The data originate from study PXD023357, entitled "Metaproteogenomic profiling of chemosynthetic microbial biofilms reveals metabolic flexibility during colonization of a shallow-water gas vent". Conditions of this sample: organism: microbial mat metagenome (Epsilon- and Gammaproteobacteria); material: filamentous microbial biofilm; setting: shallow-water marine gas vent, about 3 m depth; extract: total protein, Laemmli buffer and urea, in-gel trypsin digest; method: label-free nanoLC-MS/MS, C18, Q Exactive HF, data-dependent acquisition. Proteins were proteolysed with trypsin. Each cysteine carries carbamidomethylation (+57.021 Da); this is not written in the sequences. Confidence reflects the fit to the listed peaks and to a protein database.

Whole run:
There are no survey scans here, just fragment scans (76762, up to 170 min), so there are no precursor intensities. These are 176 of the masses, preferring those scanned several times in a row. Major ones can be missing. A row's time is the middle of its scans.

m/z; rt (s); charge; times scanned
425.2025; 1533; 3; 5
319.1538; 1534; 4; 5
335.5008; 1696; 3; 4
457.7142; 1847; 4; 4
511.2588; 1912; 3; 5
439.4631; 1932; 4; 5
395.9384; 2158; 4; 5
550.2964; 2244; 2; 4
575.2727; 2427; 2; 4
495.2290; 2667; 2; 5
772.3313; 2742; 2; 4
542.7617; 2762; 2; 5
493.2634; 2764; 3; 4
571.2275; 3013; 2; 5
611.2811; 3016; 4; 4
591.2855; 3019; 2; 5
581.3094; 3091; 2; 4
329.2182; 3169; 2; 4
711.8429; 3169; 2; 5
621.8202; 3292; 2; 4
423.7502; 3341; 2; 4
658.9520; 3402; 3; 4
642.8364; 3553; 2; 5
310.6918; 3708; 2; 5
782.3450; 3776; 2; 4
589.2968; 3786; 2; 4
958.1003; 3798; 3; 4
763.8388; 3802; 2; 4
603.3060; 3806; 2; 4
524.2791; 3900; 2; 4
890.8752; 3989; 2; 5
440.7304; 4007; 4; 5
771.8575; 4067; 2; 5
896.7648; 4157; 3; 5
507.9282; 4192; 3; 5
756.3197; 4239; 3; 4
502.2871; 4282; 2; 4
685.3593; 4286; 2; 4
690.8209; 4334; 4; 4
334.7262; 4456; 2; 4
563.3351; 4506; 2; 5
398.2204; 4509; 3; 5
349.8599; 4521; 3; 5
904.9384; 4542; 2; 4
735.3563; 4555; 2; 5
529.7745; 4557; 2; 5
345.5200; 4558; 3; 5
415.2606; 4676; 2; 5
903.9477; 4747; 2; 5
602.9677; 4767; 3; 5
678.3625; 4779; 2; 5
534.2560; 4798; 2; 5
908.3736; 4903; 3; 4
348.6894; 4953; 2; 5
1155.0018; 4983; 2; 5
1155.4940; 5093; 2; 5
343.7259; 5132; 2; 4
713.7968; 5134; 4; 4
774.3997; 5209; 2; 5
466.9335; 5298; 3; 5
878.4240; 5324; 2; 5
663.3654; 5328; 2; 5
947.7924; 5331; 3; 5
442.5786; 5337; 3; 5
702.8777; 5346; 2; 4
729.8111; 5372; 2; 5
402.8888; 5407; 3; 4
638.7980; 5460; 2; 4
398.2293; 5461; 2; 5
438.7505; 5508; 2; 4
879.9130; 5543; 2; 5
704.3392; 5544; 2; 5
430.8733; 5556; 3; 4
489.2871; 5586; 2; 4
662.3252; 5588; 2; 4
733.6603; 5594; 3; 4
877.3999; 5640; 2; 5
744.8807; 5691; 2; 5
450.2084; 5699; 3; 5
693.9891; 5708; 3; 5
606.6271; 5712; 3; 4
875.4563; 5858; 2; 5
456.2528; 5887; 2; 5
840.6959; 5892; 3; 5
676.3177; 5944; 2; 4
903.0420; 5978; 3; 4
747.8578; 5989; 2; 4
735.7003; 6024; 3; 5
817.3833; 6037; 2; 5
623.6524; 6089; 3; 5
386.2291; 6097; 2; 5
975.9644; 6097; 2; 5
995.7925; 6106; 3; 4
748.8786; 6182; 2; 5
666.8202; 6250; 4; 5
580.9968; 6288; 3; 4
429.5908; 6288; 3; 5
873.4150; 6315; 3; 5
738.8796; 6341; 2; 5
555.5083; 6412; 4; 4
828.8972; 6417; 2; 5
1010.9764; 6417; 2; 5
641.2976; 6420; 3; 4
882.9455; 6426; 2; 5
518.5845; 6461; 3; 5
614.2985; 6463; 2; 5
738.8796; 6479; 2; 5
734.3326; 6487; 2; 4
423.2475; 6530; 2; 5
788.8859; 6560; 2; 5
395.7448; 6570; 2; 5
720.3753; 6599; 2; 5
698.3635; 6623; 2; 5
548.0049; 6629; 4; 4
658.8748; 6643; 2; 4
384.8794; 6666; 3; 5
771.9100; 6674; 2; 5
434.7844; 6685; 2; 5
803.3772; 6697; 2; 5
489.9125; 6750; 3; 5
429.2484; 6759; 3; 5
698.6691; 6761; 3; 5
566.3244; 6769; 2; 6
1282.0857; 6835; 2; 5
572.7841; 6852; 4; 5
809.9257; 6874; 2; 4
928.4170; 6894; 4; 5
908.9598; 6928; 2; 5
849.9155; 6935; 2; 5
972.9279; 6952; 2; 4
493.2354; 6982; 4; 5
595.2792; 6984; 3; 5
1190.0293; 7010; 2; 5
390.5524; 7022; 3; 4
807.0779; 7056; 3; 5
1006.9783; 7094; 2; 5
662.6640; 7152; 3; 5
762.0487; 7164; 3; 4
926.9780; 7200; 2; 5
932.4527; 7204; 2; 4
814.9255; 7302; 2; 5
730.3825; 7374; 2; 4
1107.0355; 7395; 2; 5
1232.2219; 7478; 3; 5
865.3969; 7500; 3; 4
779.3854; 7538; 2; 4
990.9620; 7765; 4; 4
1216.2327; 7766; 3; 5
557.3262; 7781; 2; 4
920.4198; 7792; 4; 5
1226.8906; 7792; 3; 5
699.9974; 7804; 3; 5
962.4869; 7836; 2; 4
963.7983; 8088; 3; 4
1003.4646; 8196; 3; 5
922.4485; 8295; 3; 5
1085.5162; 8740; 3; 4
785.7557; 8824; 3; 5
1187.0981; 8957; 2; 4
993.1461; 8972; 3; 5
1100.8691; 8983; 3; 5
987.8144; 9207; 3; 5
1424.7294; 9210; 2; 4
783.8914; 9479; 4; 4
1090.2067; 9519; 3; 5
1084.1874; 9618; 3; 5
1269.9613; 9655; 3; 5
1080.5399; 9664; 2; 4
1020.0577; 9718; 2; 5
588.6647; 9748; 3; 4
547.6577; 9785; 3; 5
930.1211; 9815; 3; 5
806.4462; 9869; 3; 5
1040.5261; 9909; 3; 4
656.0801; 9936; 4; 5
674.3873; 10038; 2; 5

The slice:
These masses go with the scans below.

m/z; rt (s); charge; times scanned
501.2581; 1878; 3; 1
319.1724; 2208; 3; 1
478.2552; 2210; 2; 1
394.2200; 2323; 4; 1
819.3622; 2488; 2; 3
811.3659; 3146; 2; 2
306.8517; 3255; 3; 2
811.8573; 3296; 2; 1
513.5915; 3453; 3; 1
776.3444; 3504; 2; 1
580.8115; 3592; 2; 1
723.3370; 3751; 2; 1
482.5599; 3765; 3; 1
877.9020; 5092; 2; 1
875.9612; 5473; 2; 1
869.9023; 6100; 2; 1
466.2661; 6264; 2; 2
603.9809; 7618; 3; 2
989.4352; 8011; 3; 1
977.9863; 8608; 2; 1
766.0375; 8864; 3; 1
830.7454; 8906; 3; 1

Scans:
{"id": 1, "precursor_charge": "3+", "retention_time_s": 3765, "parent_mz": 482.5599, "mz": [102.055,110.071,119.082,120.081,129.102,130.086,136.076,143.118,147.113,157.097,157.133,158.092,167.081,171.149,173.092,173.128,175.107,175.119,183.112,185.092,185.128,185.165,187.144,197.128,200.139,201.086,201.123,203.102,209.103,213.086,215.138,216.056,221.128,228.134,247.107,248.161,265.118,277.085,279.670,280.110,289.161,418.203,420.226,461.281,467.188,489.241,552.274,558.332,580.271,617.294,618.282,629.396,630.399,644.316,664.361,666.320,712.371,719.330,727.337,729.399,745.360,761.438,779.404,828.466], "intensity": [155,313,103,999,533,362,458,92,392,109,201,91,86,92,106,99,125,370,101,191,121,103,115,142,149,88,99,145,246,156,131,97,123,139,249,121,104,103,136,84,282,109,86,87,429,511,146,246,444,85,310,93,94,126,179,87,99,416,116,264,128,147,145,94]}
Candidate: unknown

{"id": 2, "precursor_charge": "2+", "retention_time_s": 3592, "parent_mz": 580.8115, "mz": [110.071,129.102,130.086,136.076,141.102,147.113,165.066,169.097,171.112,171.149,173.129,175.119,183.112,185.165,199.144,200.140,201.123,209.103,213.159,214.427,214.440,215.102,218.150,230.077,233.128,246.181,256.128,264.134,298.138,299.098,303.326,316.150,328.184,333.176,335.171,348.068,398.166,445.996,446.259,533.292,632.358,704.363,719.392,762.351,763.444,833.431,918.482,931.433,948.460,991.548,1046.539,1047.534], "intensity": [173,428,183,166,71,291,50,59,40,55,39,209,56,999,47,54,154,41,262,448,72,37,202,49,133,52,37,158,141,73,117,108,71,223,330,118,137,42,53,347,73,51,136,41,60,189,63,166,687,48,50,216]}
Candidate: IVDNSVSLDAK (almost certain, 99%)
Peak labels:
185.165: a2
948.460: y9
129.102: y1-H2O
533.292: y5
147.113: y1
213.159: b2
333.176: y3
1047.534: y10
218.150: y2
833.431: y8
130.086: y1-NH3
931.433: y9-NH3
201.123: y2-NH3
719.392: y7
316.150: y3-NH3
632.358: y6
328.184: b3
200.140: y2-H2O
446.259: y4
230.077: internal-DN
215.102: internal-VD

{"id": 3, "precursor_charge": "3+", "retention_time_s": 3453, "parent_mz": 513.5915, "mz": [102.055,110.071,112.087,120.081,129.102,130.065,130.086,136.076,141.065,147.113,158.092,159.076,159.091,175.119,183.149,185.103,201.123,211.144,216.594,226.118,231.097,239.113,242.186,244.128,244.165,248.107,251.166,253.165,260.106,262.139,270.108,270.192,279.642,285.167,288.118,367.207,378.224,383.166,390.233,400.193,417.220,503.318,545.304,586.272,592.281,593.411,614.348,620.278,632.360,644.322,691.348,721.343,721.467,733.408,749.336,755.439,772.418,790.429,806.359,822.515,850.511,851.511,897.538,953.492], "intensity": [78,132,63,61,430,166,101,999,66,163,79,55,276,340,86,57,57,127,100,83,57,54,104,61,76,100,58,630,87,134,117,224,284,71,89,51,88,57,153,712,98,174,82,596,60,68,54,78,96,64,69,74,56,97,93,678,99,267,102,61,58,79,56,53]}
Candidate: RQDWYGTELKDK (almost certain, 99%)
Peak labels:
136.076: immonium Y
400.193: b3
586.272: b4
129.102: y1-H2O
159.091: immonium W
790.429: y7
503.318: y4
147.113: y1
390.233: y3
262.139: y2
270.108: internal-GTE-H2O
242.186: internal-LK
806.359: b6
130.086: y1-NH3
772.418: y7-H2O
733.408: y6
632.360: y5
749.336: b5
288.118: internal-GTE
102.055: immonium E
721.343: a5
285.167: b2
141.065: internal-GT-H2O
112.087: immonium R-NH3
244.128: y2-H2O
383.166: b3-NH3
231.097: internal-TE
159.076: internal-GT
614.348: y5-H2O
953.492: y8
367.207: y6 2+

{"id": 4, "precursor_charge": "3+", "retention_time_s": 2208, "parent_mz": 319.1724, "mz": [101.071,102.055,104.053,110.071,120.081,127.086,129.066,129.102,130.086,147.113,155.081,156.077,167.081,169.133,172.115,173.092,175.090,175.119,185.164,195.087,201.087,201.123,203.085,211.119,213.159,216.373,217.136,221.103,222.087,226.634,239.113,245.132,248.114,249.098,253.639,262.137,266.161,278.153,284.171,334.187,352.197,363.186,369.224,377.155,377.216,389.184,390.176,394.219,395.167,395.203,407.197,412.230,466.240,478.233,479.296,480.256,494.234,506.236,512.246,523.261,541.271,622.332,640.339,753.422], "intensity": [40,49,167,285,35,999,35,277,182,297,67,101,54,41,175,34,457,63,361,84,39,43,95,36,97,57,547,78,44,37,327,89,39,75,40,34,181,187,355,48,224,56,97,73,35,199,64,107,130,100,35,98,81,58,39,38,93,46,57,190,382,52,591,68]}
Candidate: AMLVEQHK (almost certain, 99%)
Peak labels:
640.339: y5
175.090: a2
541.271: y4
284.171: y2
147.113: y1
110.071: immonium H
129.102: y1-H2O
523.261: y4-H2O
130.086: y1-NH3
266.161: y2-H2O
104.053: immonium M
395.167: internal-EQH
394.219: y3-H2O
395.203: y3-NH3
412.230: y3
203.085: b2
494.234: internal-VEQH
377.155: internal-EQH-H2O
753.422: y6
622.332: y5-H2O
102.055: immonium E
101.071: immonium Q
377.216: y6 2+
262.137: y4-H2O 2+

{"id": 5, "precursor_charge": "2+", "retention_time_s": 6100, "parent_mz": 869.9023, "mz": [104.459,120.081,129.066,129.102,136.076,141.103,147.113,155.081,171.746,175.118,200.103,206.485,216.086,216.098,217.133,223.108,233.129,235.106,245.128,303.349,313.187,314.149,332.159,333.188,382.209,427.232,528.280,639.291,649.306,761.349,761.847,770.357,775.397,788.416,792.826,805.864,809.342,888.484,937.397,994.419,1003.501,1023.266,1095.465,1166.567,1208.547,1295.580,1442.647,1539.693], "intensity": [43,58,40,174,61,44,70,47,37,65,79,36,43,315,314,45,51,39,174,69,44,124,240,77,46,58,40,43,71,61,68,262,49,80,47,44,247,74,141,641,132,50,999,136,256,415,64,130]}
Candidate: GAAPFSITGQCNAMGTR (almost certain, 99%)
Peak labels:
1095.465: y10
994.419: y9
1295.580: y12
217.133: internal-PF-CO
770.357: y14 2+
1208.547: y11
809.342: y7
332.159: internal-PFS
245.128: internal-PF
937.397: y8
1539.693: y14
314.149: internal-PFS-H2O
200.103: b3
333.188: y3
649.306: y6
761.847: y14-NH3 2+
175.118: y1
1442.647: y13
761.349: y14-H2O 2+
120.081: immonium F
805.864: y15 2+
639.291: y12-H2O 2+
129.066: b2
235.106: internal-FS

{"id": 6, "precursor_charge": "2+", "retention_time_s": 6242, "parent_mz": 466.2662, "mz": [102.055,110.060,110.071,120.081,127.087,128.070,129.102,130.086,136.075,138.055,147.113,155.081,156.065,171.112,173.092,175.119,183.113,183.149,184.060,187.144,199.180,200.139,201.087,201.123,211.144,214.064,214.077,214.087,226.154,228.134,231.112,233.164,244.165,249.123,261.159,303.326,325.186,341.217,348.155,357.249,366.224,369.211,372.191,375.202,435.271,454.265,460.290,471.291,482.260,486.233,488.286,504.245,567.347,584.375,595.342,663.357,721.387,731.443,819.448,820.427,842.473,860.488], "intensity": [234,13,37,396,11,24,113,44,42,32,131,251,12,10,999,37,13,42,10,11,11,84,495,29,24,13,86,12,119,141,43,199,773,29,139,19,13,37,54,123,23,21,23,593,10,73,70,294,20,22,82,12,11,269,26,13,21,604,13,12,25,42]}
Candidate: AEFINLPK (almost certain, 99%)
Peak labels:
173.092: a2
244.165: y2
731.443: y6
375.202: internal-FIN
201.087: b2
120.081: immonium F
471.291: y4
584.375: y5
102.055: immonium E
233.164: internal-FI-CO
228.134: internal-IN
261.159: internal-FI
147.113: y1
357.249: y3
226.154: y2-H2O
129.102: y1-H2O
200.139: internal-IN-CO
488.286: internal-FINL
454.265: y4-NH3
348.155: b3
130.086: y1-NH3
183.149: internal-LP-CO
860.488: y7
341.217: internal-INL
842.473: y7-H2O
211.144: internal-LP
366.224: y6 2+
325.186: internal-NLP
504.245: internal-EFIN
567.347: y5-NH3

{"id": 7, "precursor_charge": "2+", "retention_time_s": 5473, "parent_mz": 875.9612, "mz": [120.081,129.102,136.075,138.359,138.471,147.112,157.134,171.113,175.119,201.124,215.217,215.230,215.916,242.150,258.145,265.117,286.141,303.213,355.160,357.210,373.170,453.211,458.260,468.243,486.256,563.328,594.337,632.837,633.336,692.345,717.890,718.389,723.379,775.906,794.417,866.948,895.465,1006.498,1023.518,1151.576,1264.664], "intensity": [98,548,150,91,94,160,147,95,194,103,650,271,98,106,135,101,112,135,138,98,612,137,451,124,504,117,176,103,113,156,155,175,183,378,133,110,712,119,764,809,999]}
Candidate: ISDGILQQTAEQYRK selected as M+1 (almost certain, 99%)
Peak labels:
1264.664: y10
1151.576: y9
1023.518: y8
895.465: y7
373.170: b4
129.102: y1-H2O
486.256: b5
458.260: a5
723.379: y5
594.337: y4
718.389: y12 2+ iso1
147.112: y1
717.890: y12 2+
136.075: immonium Y
355.160: b4-H2O
303.213: y2
794.417: y6
468.243: b5-H2O
1006.498: y8-NH3
633.336: y10 2+ iso1
286.141: internal-DGI
866.948: precursor-NH3 2+
242.150: internal-LQ
201.124: b2
632.837: y10 2+
171.113: internal-GI

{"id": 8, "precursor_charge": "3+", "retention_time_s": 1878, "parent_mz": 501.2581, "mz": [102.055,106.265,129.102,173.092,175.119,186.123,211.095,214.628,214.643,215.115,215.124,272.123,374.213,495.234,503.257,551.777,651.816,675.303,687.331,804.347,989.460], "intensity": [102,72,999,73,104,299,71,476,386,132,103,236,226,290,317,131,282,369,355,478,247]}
Candidate: unidentified

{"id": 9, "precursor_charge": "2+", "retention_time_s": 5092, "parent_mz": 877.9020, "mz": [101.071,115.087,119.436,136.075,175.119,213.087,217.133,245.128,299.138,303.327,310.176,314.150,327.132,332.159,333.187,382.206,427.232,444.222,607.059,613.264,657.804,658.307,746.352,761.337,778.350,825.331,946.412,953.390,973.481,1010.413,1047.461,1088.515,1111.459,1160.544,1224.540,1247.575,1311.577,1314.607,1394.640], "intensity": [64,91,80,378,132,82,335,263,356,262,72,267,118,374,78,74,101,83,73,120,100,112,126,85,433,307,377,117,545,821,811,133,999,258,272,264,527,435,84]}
Against scan 5, this peptide measures about 16.00 Da heavier. Recurring here: scan 5's y1 and y3. Moved by the same mass: that scan's y7 to 825.331, y8 to 953.390, y9 to 1010.413, y10 to 1111.459, y11 to 1224.540.
Candidate: GAAPFSITGQCNAM(ox)GTR (almost certain, 99%)
Peak labels:
1111.459: y10
1010.413: y9
1047.461: y10-CH4SO
1311.577: y12
778.350: y14 2+
946.412: y9-CH4SO
332.159: internal-PFS
825.331: y7
1224.540: y11
314.150: internal-PFS-H2O
1247.575: y12-CH4SO
1160.544: y11-CH4SO
175.119: y1
746.352: y14-CH4SO 2+
953.390: y8
761.337: y7-CH4SO
1394.640: y13-CH4SO
444.222: b5
333.187: y3
101.071: a2

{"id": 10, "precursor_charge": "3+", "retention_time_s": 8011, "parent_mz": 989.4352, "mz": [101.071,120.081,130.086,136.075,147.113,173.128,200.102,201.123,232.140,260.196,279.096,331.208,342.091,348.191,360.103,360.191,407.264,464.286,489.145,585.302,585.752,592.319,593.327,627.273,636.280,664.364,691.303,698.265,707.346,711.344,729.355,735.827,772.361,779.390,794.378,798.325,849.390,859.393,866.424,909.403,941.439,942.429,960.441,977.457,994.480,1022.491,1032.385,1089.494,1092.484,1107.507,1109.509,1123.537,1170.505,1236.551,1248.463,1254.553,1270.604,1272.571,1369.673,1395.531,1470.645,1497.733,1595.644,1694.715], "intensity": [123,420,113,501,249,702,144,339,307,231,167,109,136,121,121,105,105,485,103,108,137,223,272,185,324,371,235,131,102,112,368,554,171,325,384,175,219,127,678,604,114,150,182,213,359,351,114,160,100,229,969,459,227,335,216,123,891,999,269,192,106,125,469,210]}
Candidate: SLFSEAHSTFEEDDVYDQSDAEGFIK (almost certain, 99%)
Peak labels:
1272.571: y11
1109.509: y10
173.128: a2
866.424: y8
136.075: immonium Y
464.286: y4
1595.644: b14
120.081: immonium F
664.364: y6
994.480: y9
201.123: b2
1236.551: b11
779.390: y7
593.327: y5
147.113: y1
260.196: y2
1107.507: b10
849.390: y8-NH3
977.457: y9-NH3
1694.715: b15
960.441: b9
798.325: b14 2+
772.361: b7
279.096: internal-YD
1089.494: b10-H2O
942.429: b9-H2O
342.091: internal-EDD-H2O
859.393: b8
1254.553: y11-H2O
101.071: immonium Q
360.103: internal-EDD
348.191: b3
130.086: y1-NH3
407.264: y3
489.145: internal-EEDD
1092.484: y10-NH3

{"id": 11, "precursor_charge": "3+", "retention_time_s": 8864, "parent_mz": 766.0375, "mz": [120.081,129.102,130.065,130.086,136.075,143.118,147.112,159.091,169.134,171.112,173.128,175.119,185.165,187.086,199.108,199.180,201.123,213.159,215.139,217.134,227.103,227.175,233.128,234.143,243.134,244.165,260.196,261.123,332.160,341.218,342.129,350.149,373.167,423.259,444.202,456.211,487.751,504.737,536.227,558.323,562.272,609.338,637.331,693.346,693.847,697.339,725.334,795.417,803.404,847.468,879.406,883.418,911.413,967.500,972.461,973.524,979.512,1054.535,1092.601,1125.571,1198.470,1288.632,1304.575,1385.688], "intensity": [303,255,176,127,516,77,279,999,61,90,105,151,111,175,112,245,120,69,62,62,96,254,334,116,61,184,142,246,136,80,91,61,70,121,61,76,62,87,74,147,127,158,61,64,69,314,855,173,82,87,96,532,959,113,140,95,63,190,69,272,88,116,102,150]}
Candidate: RNFGSYWPYASTAWWYIK (almost certain, 99%)
Peak labels:
159.091: immonium W
911.413: b7
725.334: b6
883.418: a7
136.075: immonium Y
233.128: internal-PY-CO
697.339: a6
120.081: immonium F
147.112: y1
1125.571: y9
129.102: y1-H2O
261.123: internal-PY
1054.535: y8
795.417: y5
609.338: y4
1385.688: y11
260.196: y2
332.160: internal-PYA
562.272: b5
130.086: y1-NH3
423.259: y3
1288.632: y10
967.500: y7
504.737: b8 2+
456.211: b7 2+
536.227: internal-WWY
373.167: internal-WW
693.847: y11 2+ iso1
693.346: y11 2+
350.149: internal-YW
444.202: internal-AWW

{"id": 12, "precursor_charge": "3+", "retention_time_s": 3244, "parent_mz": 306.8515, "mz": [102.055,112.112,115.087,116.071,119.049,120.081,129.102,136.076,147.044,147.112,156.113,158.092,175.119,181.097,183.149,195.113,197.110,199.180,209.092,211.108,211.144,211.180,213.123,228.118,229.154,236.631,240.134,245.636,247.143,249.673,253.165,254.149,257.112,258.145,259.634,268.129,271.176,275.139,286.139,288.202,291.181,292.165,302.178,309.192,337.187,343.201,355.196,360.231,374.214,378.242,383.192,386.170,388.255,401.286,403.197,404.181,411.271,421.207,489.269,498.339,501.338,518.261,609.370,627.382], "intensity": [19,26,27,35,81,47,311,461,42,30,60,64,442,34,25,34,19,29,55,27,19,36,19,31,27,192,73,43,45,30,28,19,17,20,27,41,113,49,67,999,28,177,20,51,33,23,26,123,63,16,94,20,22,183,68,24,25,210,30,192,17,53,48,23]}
Candidate: YKEPLLR (almost certain, 99%)
Peak labels:
288.202: y2
136.076: immonium Y
175.119: y1
421.207: b3
498.339: y4
401.286: y3
292.165: b2
271.176: y2-NH3
240.134: internal-KE-H2O
403.197: b3-H2O
158.092: y1-NH3
518.261: b4
275.139: b2-NH3
609.370: y5-H2O
337.187: internal-KEP-H2O
249.673: y4 2+
211.108: b3 2+
259.634: b4 2+
355.196: internal-KEP
183.149: internal-PL-CO
404.181: b3-NH3
627.382: y5
258.145: internal-KE
102.055: immonium E
211.144: internal-PL
378.242: y6 2+

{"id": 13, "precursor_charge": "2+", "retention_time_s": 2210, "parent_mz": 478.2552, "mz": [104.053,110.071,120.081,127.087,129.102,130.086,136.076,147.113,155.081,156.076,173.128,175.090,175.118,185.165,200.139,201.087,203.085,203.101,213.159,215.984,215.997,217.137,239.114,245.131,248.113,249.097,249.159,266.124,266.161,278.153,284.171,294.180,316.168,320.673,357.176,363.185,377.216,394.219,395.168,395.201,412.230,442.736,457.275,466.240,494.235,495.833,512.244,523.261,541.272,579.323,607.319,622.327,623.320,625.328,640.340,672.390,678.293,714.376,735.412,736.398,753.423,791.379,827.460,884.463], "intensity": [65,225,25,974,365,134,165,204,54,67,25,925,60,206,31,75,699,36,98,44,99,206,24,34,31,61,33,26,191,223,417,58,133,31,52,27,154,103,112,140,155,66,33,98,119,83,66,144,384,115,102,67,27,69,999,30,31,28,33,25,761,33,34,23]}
The same neutral mass as scan 4, in a different charge state and at about the same time. The peaks in common include scan 4's b2, y1, y2, y3, y4, y5, y6 and y6 2+.
Candidate: AMLVEQHK (almost certain, 99%)
Peak labels:
640.340: y5
175.090: a2
753.423: y6
203.085: b2
284.171: y2
541.272: y4
129.102: y1-H2O
110.071: immonium H
217.137: internal-ML-CO
185.165: internal-LV-CO
147.113: y1
266.161: y2-H2O
412.230: y3
377.216: y6 2+
523.261: y4-H2O
395.201: y3-NH3
130.086: y1-NH3
316.168: b3
494.235: internal-VEQH
395.168: internal-EQH
394.219: y3-H2O
213.159: internal-LV
622.327: y5-H2O
442.736: y7 2+
104.053: immonium M
357.176: internal-VEQ
245.131: internal-ML
791.379: b7-H2O
735.412: y6-H2O
320.673: y5 2+
266.124: internal-QH
736.398: y6-NH3
884.463: y7

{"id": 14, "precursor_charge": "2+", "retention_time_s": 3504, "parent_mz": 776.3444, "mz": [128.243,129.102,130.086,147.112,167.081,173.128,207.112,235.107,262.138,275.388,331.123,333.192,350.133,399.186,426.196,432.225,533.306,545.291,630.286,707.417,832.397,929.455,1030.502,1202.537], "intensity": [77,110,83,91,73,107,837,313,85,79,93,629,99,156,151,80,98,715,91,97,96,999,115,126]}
Candidate: SFDGDTPTGEPSVDK (almost certain, 99%)
Peak labels:
929.455: y9
207.112: a2
545.291: y5
235.107: b2
399.186: internal-PSVD
1030.502: y10
129.102: y1-H2O
350.133: b3
832.397: y8
147.112: y1
262.138: y2
130.086: y1-NH3

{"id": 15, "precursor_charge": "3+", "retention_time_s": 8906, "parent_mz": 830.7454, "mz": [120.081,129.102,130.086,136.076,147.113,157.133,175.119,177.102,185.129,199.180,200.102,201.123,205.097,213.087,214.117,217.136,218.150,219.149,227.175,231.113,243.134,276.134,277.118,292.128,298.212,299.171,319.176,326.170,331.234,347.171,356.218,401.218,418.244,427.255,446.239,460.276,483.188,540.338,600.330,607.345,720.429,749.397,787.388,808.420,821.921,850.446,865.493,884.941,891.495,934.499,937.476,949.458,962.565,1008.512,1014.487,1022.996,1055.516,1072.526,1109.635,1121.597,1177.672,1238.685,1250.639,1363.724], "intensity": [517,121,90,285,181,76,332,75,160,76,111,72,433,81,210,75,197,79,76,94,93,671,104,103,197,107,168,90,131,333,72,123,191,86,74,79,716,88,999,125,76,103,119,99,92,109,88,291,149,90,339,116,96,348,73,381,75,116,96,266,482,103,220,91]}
Candidate: FGAAVFEGTNEEEFNKLFT(fo)LAK (highly likely, 90%)
Peak labels:
276.134: b3
120.081: immonium F
205.097: b2
1022.996: y17 2+
347.171: b4
884.941: y15 2+
218.150: y2
418.244: a5
147.113: y1
319.176: a4
331.234: y3
607.345: y5
129.102: y1-H2O
1072.526: y18 2+
949.458: y16 2+
200.102: internal-GAA
299.171: internal-GAAV
1238.685: y10
962.565: y8
1109.635: y9
130.086: y1-NH3
460.276: y4
720.429: y6
177.102: a2
446.239: b5
1014.487: y17-NH3 2+
201.123: y2-NH3

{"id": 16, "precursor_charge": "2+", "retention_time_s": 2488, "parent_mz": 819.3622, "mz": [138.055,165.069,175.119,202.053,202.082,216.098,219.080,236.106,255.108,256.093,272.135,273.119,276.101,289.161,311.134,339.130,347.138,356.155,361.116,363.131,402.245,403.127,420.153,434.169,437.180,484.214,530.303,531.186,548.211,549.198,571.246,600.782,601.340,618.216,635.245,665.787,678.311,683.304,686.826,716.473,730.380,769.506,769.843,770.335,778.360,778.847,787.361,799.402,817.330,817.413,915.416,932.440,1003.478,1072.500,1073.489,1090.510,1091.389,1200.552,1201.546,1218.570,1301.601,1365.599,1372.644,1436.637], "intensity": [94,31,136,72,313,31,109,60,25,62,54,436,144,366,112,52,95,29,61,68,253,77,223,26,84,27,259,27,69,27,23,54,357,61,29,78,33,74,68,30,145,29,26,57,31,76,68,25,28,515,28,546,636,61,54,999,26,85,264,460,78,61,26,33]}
Candidate: SNAM(ox)QSADSEAQINR (almost certain, 99%)
Peak labels:
1090.510: y10
1003.478: y9
932.440: y8
817.413: y7
1218.570: y11
273.119: b3
289.161: y2
601.340: y5
202.082: b2
1201.546: y11-NH3
530.303: y4
402.245: y3
420.153: b4
730.380: y6
276.101: internal-M(ox)Q
175.119: y1
219.080: internal-AM(ox)
347.138: internal-AM(ox)Q
1200.552: y11-H2O
1301.601: y12-CH4SO
403.127: b4-NH3
683.304: y12 2+
548.211: b5
363.131: internal-M(ox)QS
787.361: precursor-CH4SO 2+
256.093: b3-NH3
1072.500: y10-H2O
1365.599: y12
618.216: b6-NH3
600.782: y11-H2O 2+
1073.489: y10-NH3
272.135: y2-NH3
1436.637: y13
216.098: internal-QS
635.245: b6
356.155: b4-CH4SO
915.416: y8-NH3
484.214: b5-CH4SO
531.186: b5-NH3
1091.389: b11-NH3
434.169: internal-AM(ox)QS
1372.644: y13-CH4SO
799.402: y7-H2O
255.108: b3-H2O
571.246: b6-CH4SO

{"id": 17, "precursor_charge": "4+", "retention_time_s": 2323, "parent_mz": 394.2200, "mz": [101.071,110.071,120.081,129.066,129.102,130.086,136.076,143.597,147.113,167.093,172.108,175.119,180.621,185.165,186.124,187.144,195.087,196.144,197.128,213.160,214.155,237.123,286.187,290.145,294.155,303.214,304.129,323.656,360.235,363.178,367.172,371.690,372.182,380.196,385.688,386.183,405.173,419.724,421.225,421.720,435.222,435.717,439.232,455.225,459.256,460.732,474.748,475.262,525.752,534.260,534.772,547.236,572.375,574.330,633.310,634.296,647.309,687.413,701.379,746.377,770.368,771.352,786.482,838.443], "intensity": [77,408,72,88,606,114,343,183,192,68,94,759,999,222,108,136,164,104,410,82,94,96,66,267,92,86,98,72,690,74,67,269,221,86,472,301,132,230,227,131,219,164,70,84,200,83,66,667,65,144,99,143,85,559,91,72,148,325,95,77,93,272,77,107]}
Candidate: QLTNHGHVLVDGKR (almost certain, 99%)
Peak labels:
180.621: y3 2+
175.119: y1
360.235: y3
475.262: y4
574.330: y5
385.688: b7-H2O 2+
110.071: immonium H
687.413: y6
386.183: b7-NH3 2+
771.352: b7-NH3
185.165: internal-VL-CO
435.222: b8-H2O 2+
143.597: y2-NH3 2+
195.087: internal-HG
435.717: b8-NH3 2+
186.124: internal-GK
172.108: y3-NH3 2+
214.155: a2
770.368: b7-H2O
294.155: internal-GHV
633.310: b6-H2O
303.214: y2
213.160: internal-VL
786.482: y7
101.071: a1
634.296: b6-NH3
439.232: b4-H2O
167.093: internal-HG-CO
286.187: y2-NH3

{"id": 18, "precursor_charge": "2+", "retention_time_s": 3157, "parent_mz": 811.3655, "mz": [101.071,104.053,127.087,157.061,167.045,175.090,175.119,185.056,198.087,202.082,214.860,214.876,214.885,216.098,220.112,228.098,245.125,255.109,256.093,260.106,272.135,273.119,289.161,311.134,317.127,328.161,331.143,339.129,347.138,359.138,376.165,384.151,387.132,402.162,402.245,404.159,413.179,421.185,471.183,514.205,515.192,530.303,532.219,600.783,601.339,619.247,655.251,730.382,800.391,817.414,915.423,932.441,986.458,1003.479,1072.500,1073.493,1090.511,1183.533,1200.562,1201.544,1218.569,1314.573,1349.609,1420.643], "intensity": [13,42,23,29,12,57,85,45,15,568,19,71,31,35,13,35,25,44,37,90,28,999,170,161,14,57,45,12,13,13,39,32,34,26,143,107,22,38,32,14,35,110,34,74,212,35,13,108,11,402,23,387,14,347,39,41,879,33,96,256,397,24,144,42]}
Against scan 16, this peptide measures about 15.99 Da lighter. The peaks in common include that scan's y4, y5, y6, y7, y8, y9, y10 and y11. Shifted by that mass: scan 16's b4 to 404.159, b5 to 532.219, b6 to 619.247, y12 to 1349.609, y13 to 1420.643.
Candidate: SNAMQSADSEAQINR (almost certain, 99%)
Peak labels:
273.119: b3
1090.511: y10
202.082: b2
817.414: y7
1218.569: y11
932.441: y8
1003.479: y9
1201.544: y11-NH3
601.339: y5
289.161: y2
1349.609: y12
402.245: y3
530.303: y4
730.382: y6
404.159: b4
1200.562: y11-H2O
260.106: internal-MQ
175.119: y1
600.783: y11-H2O 2+
331.143: internal-AMQ
185.056: b2-NH3
255.109: b3-H2O
104.053: immonium M
1420.643: y13
1073.493: y10-NH3
1072.500: y10-H2O
376.165: a4
256.093: b3-NH3
515.192: b5-NH3
216.098: internal-QS
619.247: b6
387.132: b4-NH3
532.219: b5
272.135: y2-NH3
402.162: internal-QSAD
245.125: a3
915.423: y8-NH3
198.087: internal-QS-H2O
514.205: b5-H2O
986.458: y9-NH3
317.127: internal-NAM
347.138: internal-MQS
101.071: immonium Q
800.391: y7-NH3

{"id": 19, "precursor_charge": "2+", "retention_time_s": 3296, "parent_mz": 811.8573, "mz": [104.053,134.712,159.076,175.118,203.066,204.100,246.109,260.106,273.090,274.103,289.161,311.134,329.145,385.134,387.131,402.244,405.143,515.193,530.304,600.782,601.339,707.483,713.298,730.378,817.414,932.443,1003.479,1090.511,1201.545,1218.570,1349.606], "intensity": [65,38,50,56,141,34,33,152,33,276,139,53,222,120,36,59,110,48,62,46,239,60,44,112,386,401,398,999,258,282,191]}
Relative to scan 18, the neutral mass is about 0.98 Da heavier. Recurring here: that scan's y5, y6, y7, y8, y9, y10, y11 and y12. Moved by the same mass: scan 18's b2 to 203.066, b3 to 274.103, b4 to 405.143.
Candidate: SN(deam)AMQSADSEAQINR (almost certain, 98%)
Peak labels:
1090.511: y10
932.443: y8
1003.479: y9
817.414: y7
1218.570: y11
274.103: b3
1201.545: y11-NH3
601.339: y5
329.145: internal-EAQ
1349.606: y12
260.106: internal-MQ
203.066: b2
289.161: y2
730.378: y6
405.143: b4
104.053: immonium M
530.304: y4
402.244: y3
175.118: y1
311.134: internal-EAQ-H2O
159.076: internal-SA
515.193: b5-H2O
600.782: y11-H2O 2+
387.131: b4-H2O
246.109: a3

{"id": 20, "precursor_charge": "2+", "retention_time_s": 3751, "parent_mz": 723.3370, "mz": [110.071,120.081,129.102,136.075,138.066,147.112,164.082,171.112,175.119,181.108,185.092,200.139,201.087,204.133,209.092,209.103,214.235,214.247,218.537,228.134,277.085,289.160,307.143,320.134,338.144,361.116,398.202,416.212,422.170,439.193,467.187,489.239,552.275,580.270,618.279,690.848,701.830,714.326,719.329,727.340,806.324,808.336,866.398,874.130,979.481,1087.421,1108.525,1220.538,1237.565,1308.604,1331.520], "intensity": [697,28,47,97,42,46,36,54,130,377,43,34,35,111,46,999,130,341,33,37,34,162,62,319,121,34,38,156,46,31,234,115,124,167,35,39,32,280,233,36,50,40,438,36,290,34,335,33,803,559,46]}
Candidate: no reliable match

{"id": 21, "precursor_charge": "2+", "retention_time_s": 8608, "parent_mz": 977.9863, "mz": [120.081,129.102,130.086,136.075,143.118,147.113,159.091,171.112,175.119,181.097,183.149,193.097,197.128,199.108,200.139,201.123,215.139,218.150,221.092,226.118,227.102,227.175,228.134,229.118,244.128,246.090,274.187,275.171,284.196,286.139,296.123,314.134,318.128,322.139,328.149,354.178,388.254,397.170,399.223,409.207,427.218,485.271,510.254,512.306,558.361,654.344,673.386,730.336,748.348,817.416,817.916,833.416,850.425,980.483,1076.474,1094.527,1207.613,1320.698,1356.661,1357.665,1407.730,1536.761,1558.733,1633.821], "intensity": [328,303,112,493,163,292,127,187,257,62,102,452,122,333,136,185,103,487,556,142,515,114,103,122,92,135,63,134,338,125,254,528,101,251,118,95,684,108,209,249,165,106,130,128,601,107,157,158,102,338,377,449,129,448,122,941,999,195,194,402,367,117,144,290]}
Candidate: GYTPESILNFCDGIGIAK (almost certain, 99%)
Peak labels:
1207.613: y11
1094.527: y10
388.254: y4
558.361: y6
221.092: b2
314.134: internal-PES
227.102: internal-PE
136.075: immonium Y
218.150: y2
193.097: a2
833.416: y8
980.483: y9
817.916: y15 2+ iso1
1407.730: y13
284.196: internal-IGI
817.416: y15 2+
199.108: internal-TP
120.081: immonium F
129.102: y1-H2O
147.113: y1
1633.821: y15
296.123: internal-PES-H2O
322.139: b3
1320.698: y12
171.112: internal-GI
201.123: y2-NH3
427.218: internal-PESI
143.118: internal-GI-CO
730.336: b7-H2O
673.386: y7
200.139: y2-H2O
286.139: internal-DGI
328.149: internal-TPE
1536.761: y14
227.175: internal-IL
130.086: y1-NH3
654.344: internal-PESILN
228.134: internal-LN
748.348: b7
181.097: internal-TP-H2O

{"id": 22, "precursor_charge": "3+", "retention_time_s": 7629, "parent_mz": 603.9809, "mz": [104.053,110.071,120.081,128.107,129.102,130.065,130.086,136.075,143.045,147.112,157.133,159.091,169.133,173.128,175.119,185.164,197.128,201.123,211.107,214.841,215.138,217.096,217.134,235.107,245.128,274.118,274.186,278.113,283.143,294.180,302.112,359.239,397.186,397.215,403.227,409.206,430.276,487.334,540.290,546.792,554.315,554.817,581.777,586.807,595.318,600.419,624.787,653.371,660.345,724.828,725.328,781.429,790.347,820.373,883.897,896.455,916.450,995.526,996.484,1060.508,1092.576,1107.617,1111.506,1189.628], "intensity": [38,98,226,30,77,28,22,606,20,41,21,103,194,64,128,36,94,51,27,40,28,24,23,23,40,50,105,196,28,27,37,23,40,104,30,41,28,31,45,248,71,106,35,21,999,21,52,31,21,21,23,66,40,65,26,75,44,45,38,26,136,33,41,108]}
Candidate: GGYFPVPPVDQLHEVR (almost certain, 99%)
Peak labels:
595.318: y10 2+
136.075: immonium Y
546.792: y9 2+
120.081: immonium F
278.113: b3
169.133: internal-PV-CO
1092.576: y9
175.119: y1
1189.628: y10
274.186: y2
110.071: immonium H
197.128: internal-PV
896.455: y7
781.429: y6
540.290: y4
995.526: y8
409.206: internal-PPVD
245.128: internal-FP
653.371: y5
403.227: y3
294.180: internal-PVP
217.134: internal-FP-CO
586.807: y10-NH3 2+

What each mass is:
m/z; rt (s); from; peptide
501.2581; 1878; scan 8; unknown
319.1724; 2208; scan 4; AMLVEQHK
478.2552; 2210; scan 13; AMLVEQHK
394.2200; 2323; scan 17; QLTNHGHVLVDGKR
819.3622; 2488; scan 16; SNAM(ox)QSADSEAQINR
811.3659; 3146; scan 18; SNAMQSADSEAQINR
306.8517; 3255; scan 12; YKEPLLR
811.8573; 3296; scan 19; SN(deam)AMQSADSEAQINR
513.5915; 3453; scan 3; RQDWYGTELKDK
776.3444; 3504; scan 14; SFDGDTPTGEPSVDK
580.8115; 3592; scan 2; IVDNSVSLDAK
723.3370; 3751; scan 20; unknown
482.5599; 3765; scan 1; unknown
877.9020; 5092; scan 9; GAAPFSITGQCNAM(ox)GTR
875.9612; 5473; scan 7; ISDGILQQTAEQYRK selected as M+1
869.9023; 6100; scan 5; GAAPFSITGQCNAMGTR
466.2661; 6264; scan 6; AEFINLPK
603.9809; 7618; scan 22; GGYFPVPPVDQLHEVR
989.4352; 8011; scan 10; SLFSEAHSTFEEDDVYDQSDAEGFIK
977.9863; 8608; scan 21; GYTPESILNFCDGIGIAK
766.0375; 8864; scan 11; RNFGSYWPYASTAWWYIK
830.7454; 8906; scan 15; FGAAVFEGTNEEEFNKLFT(fo)LAK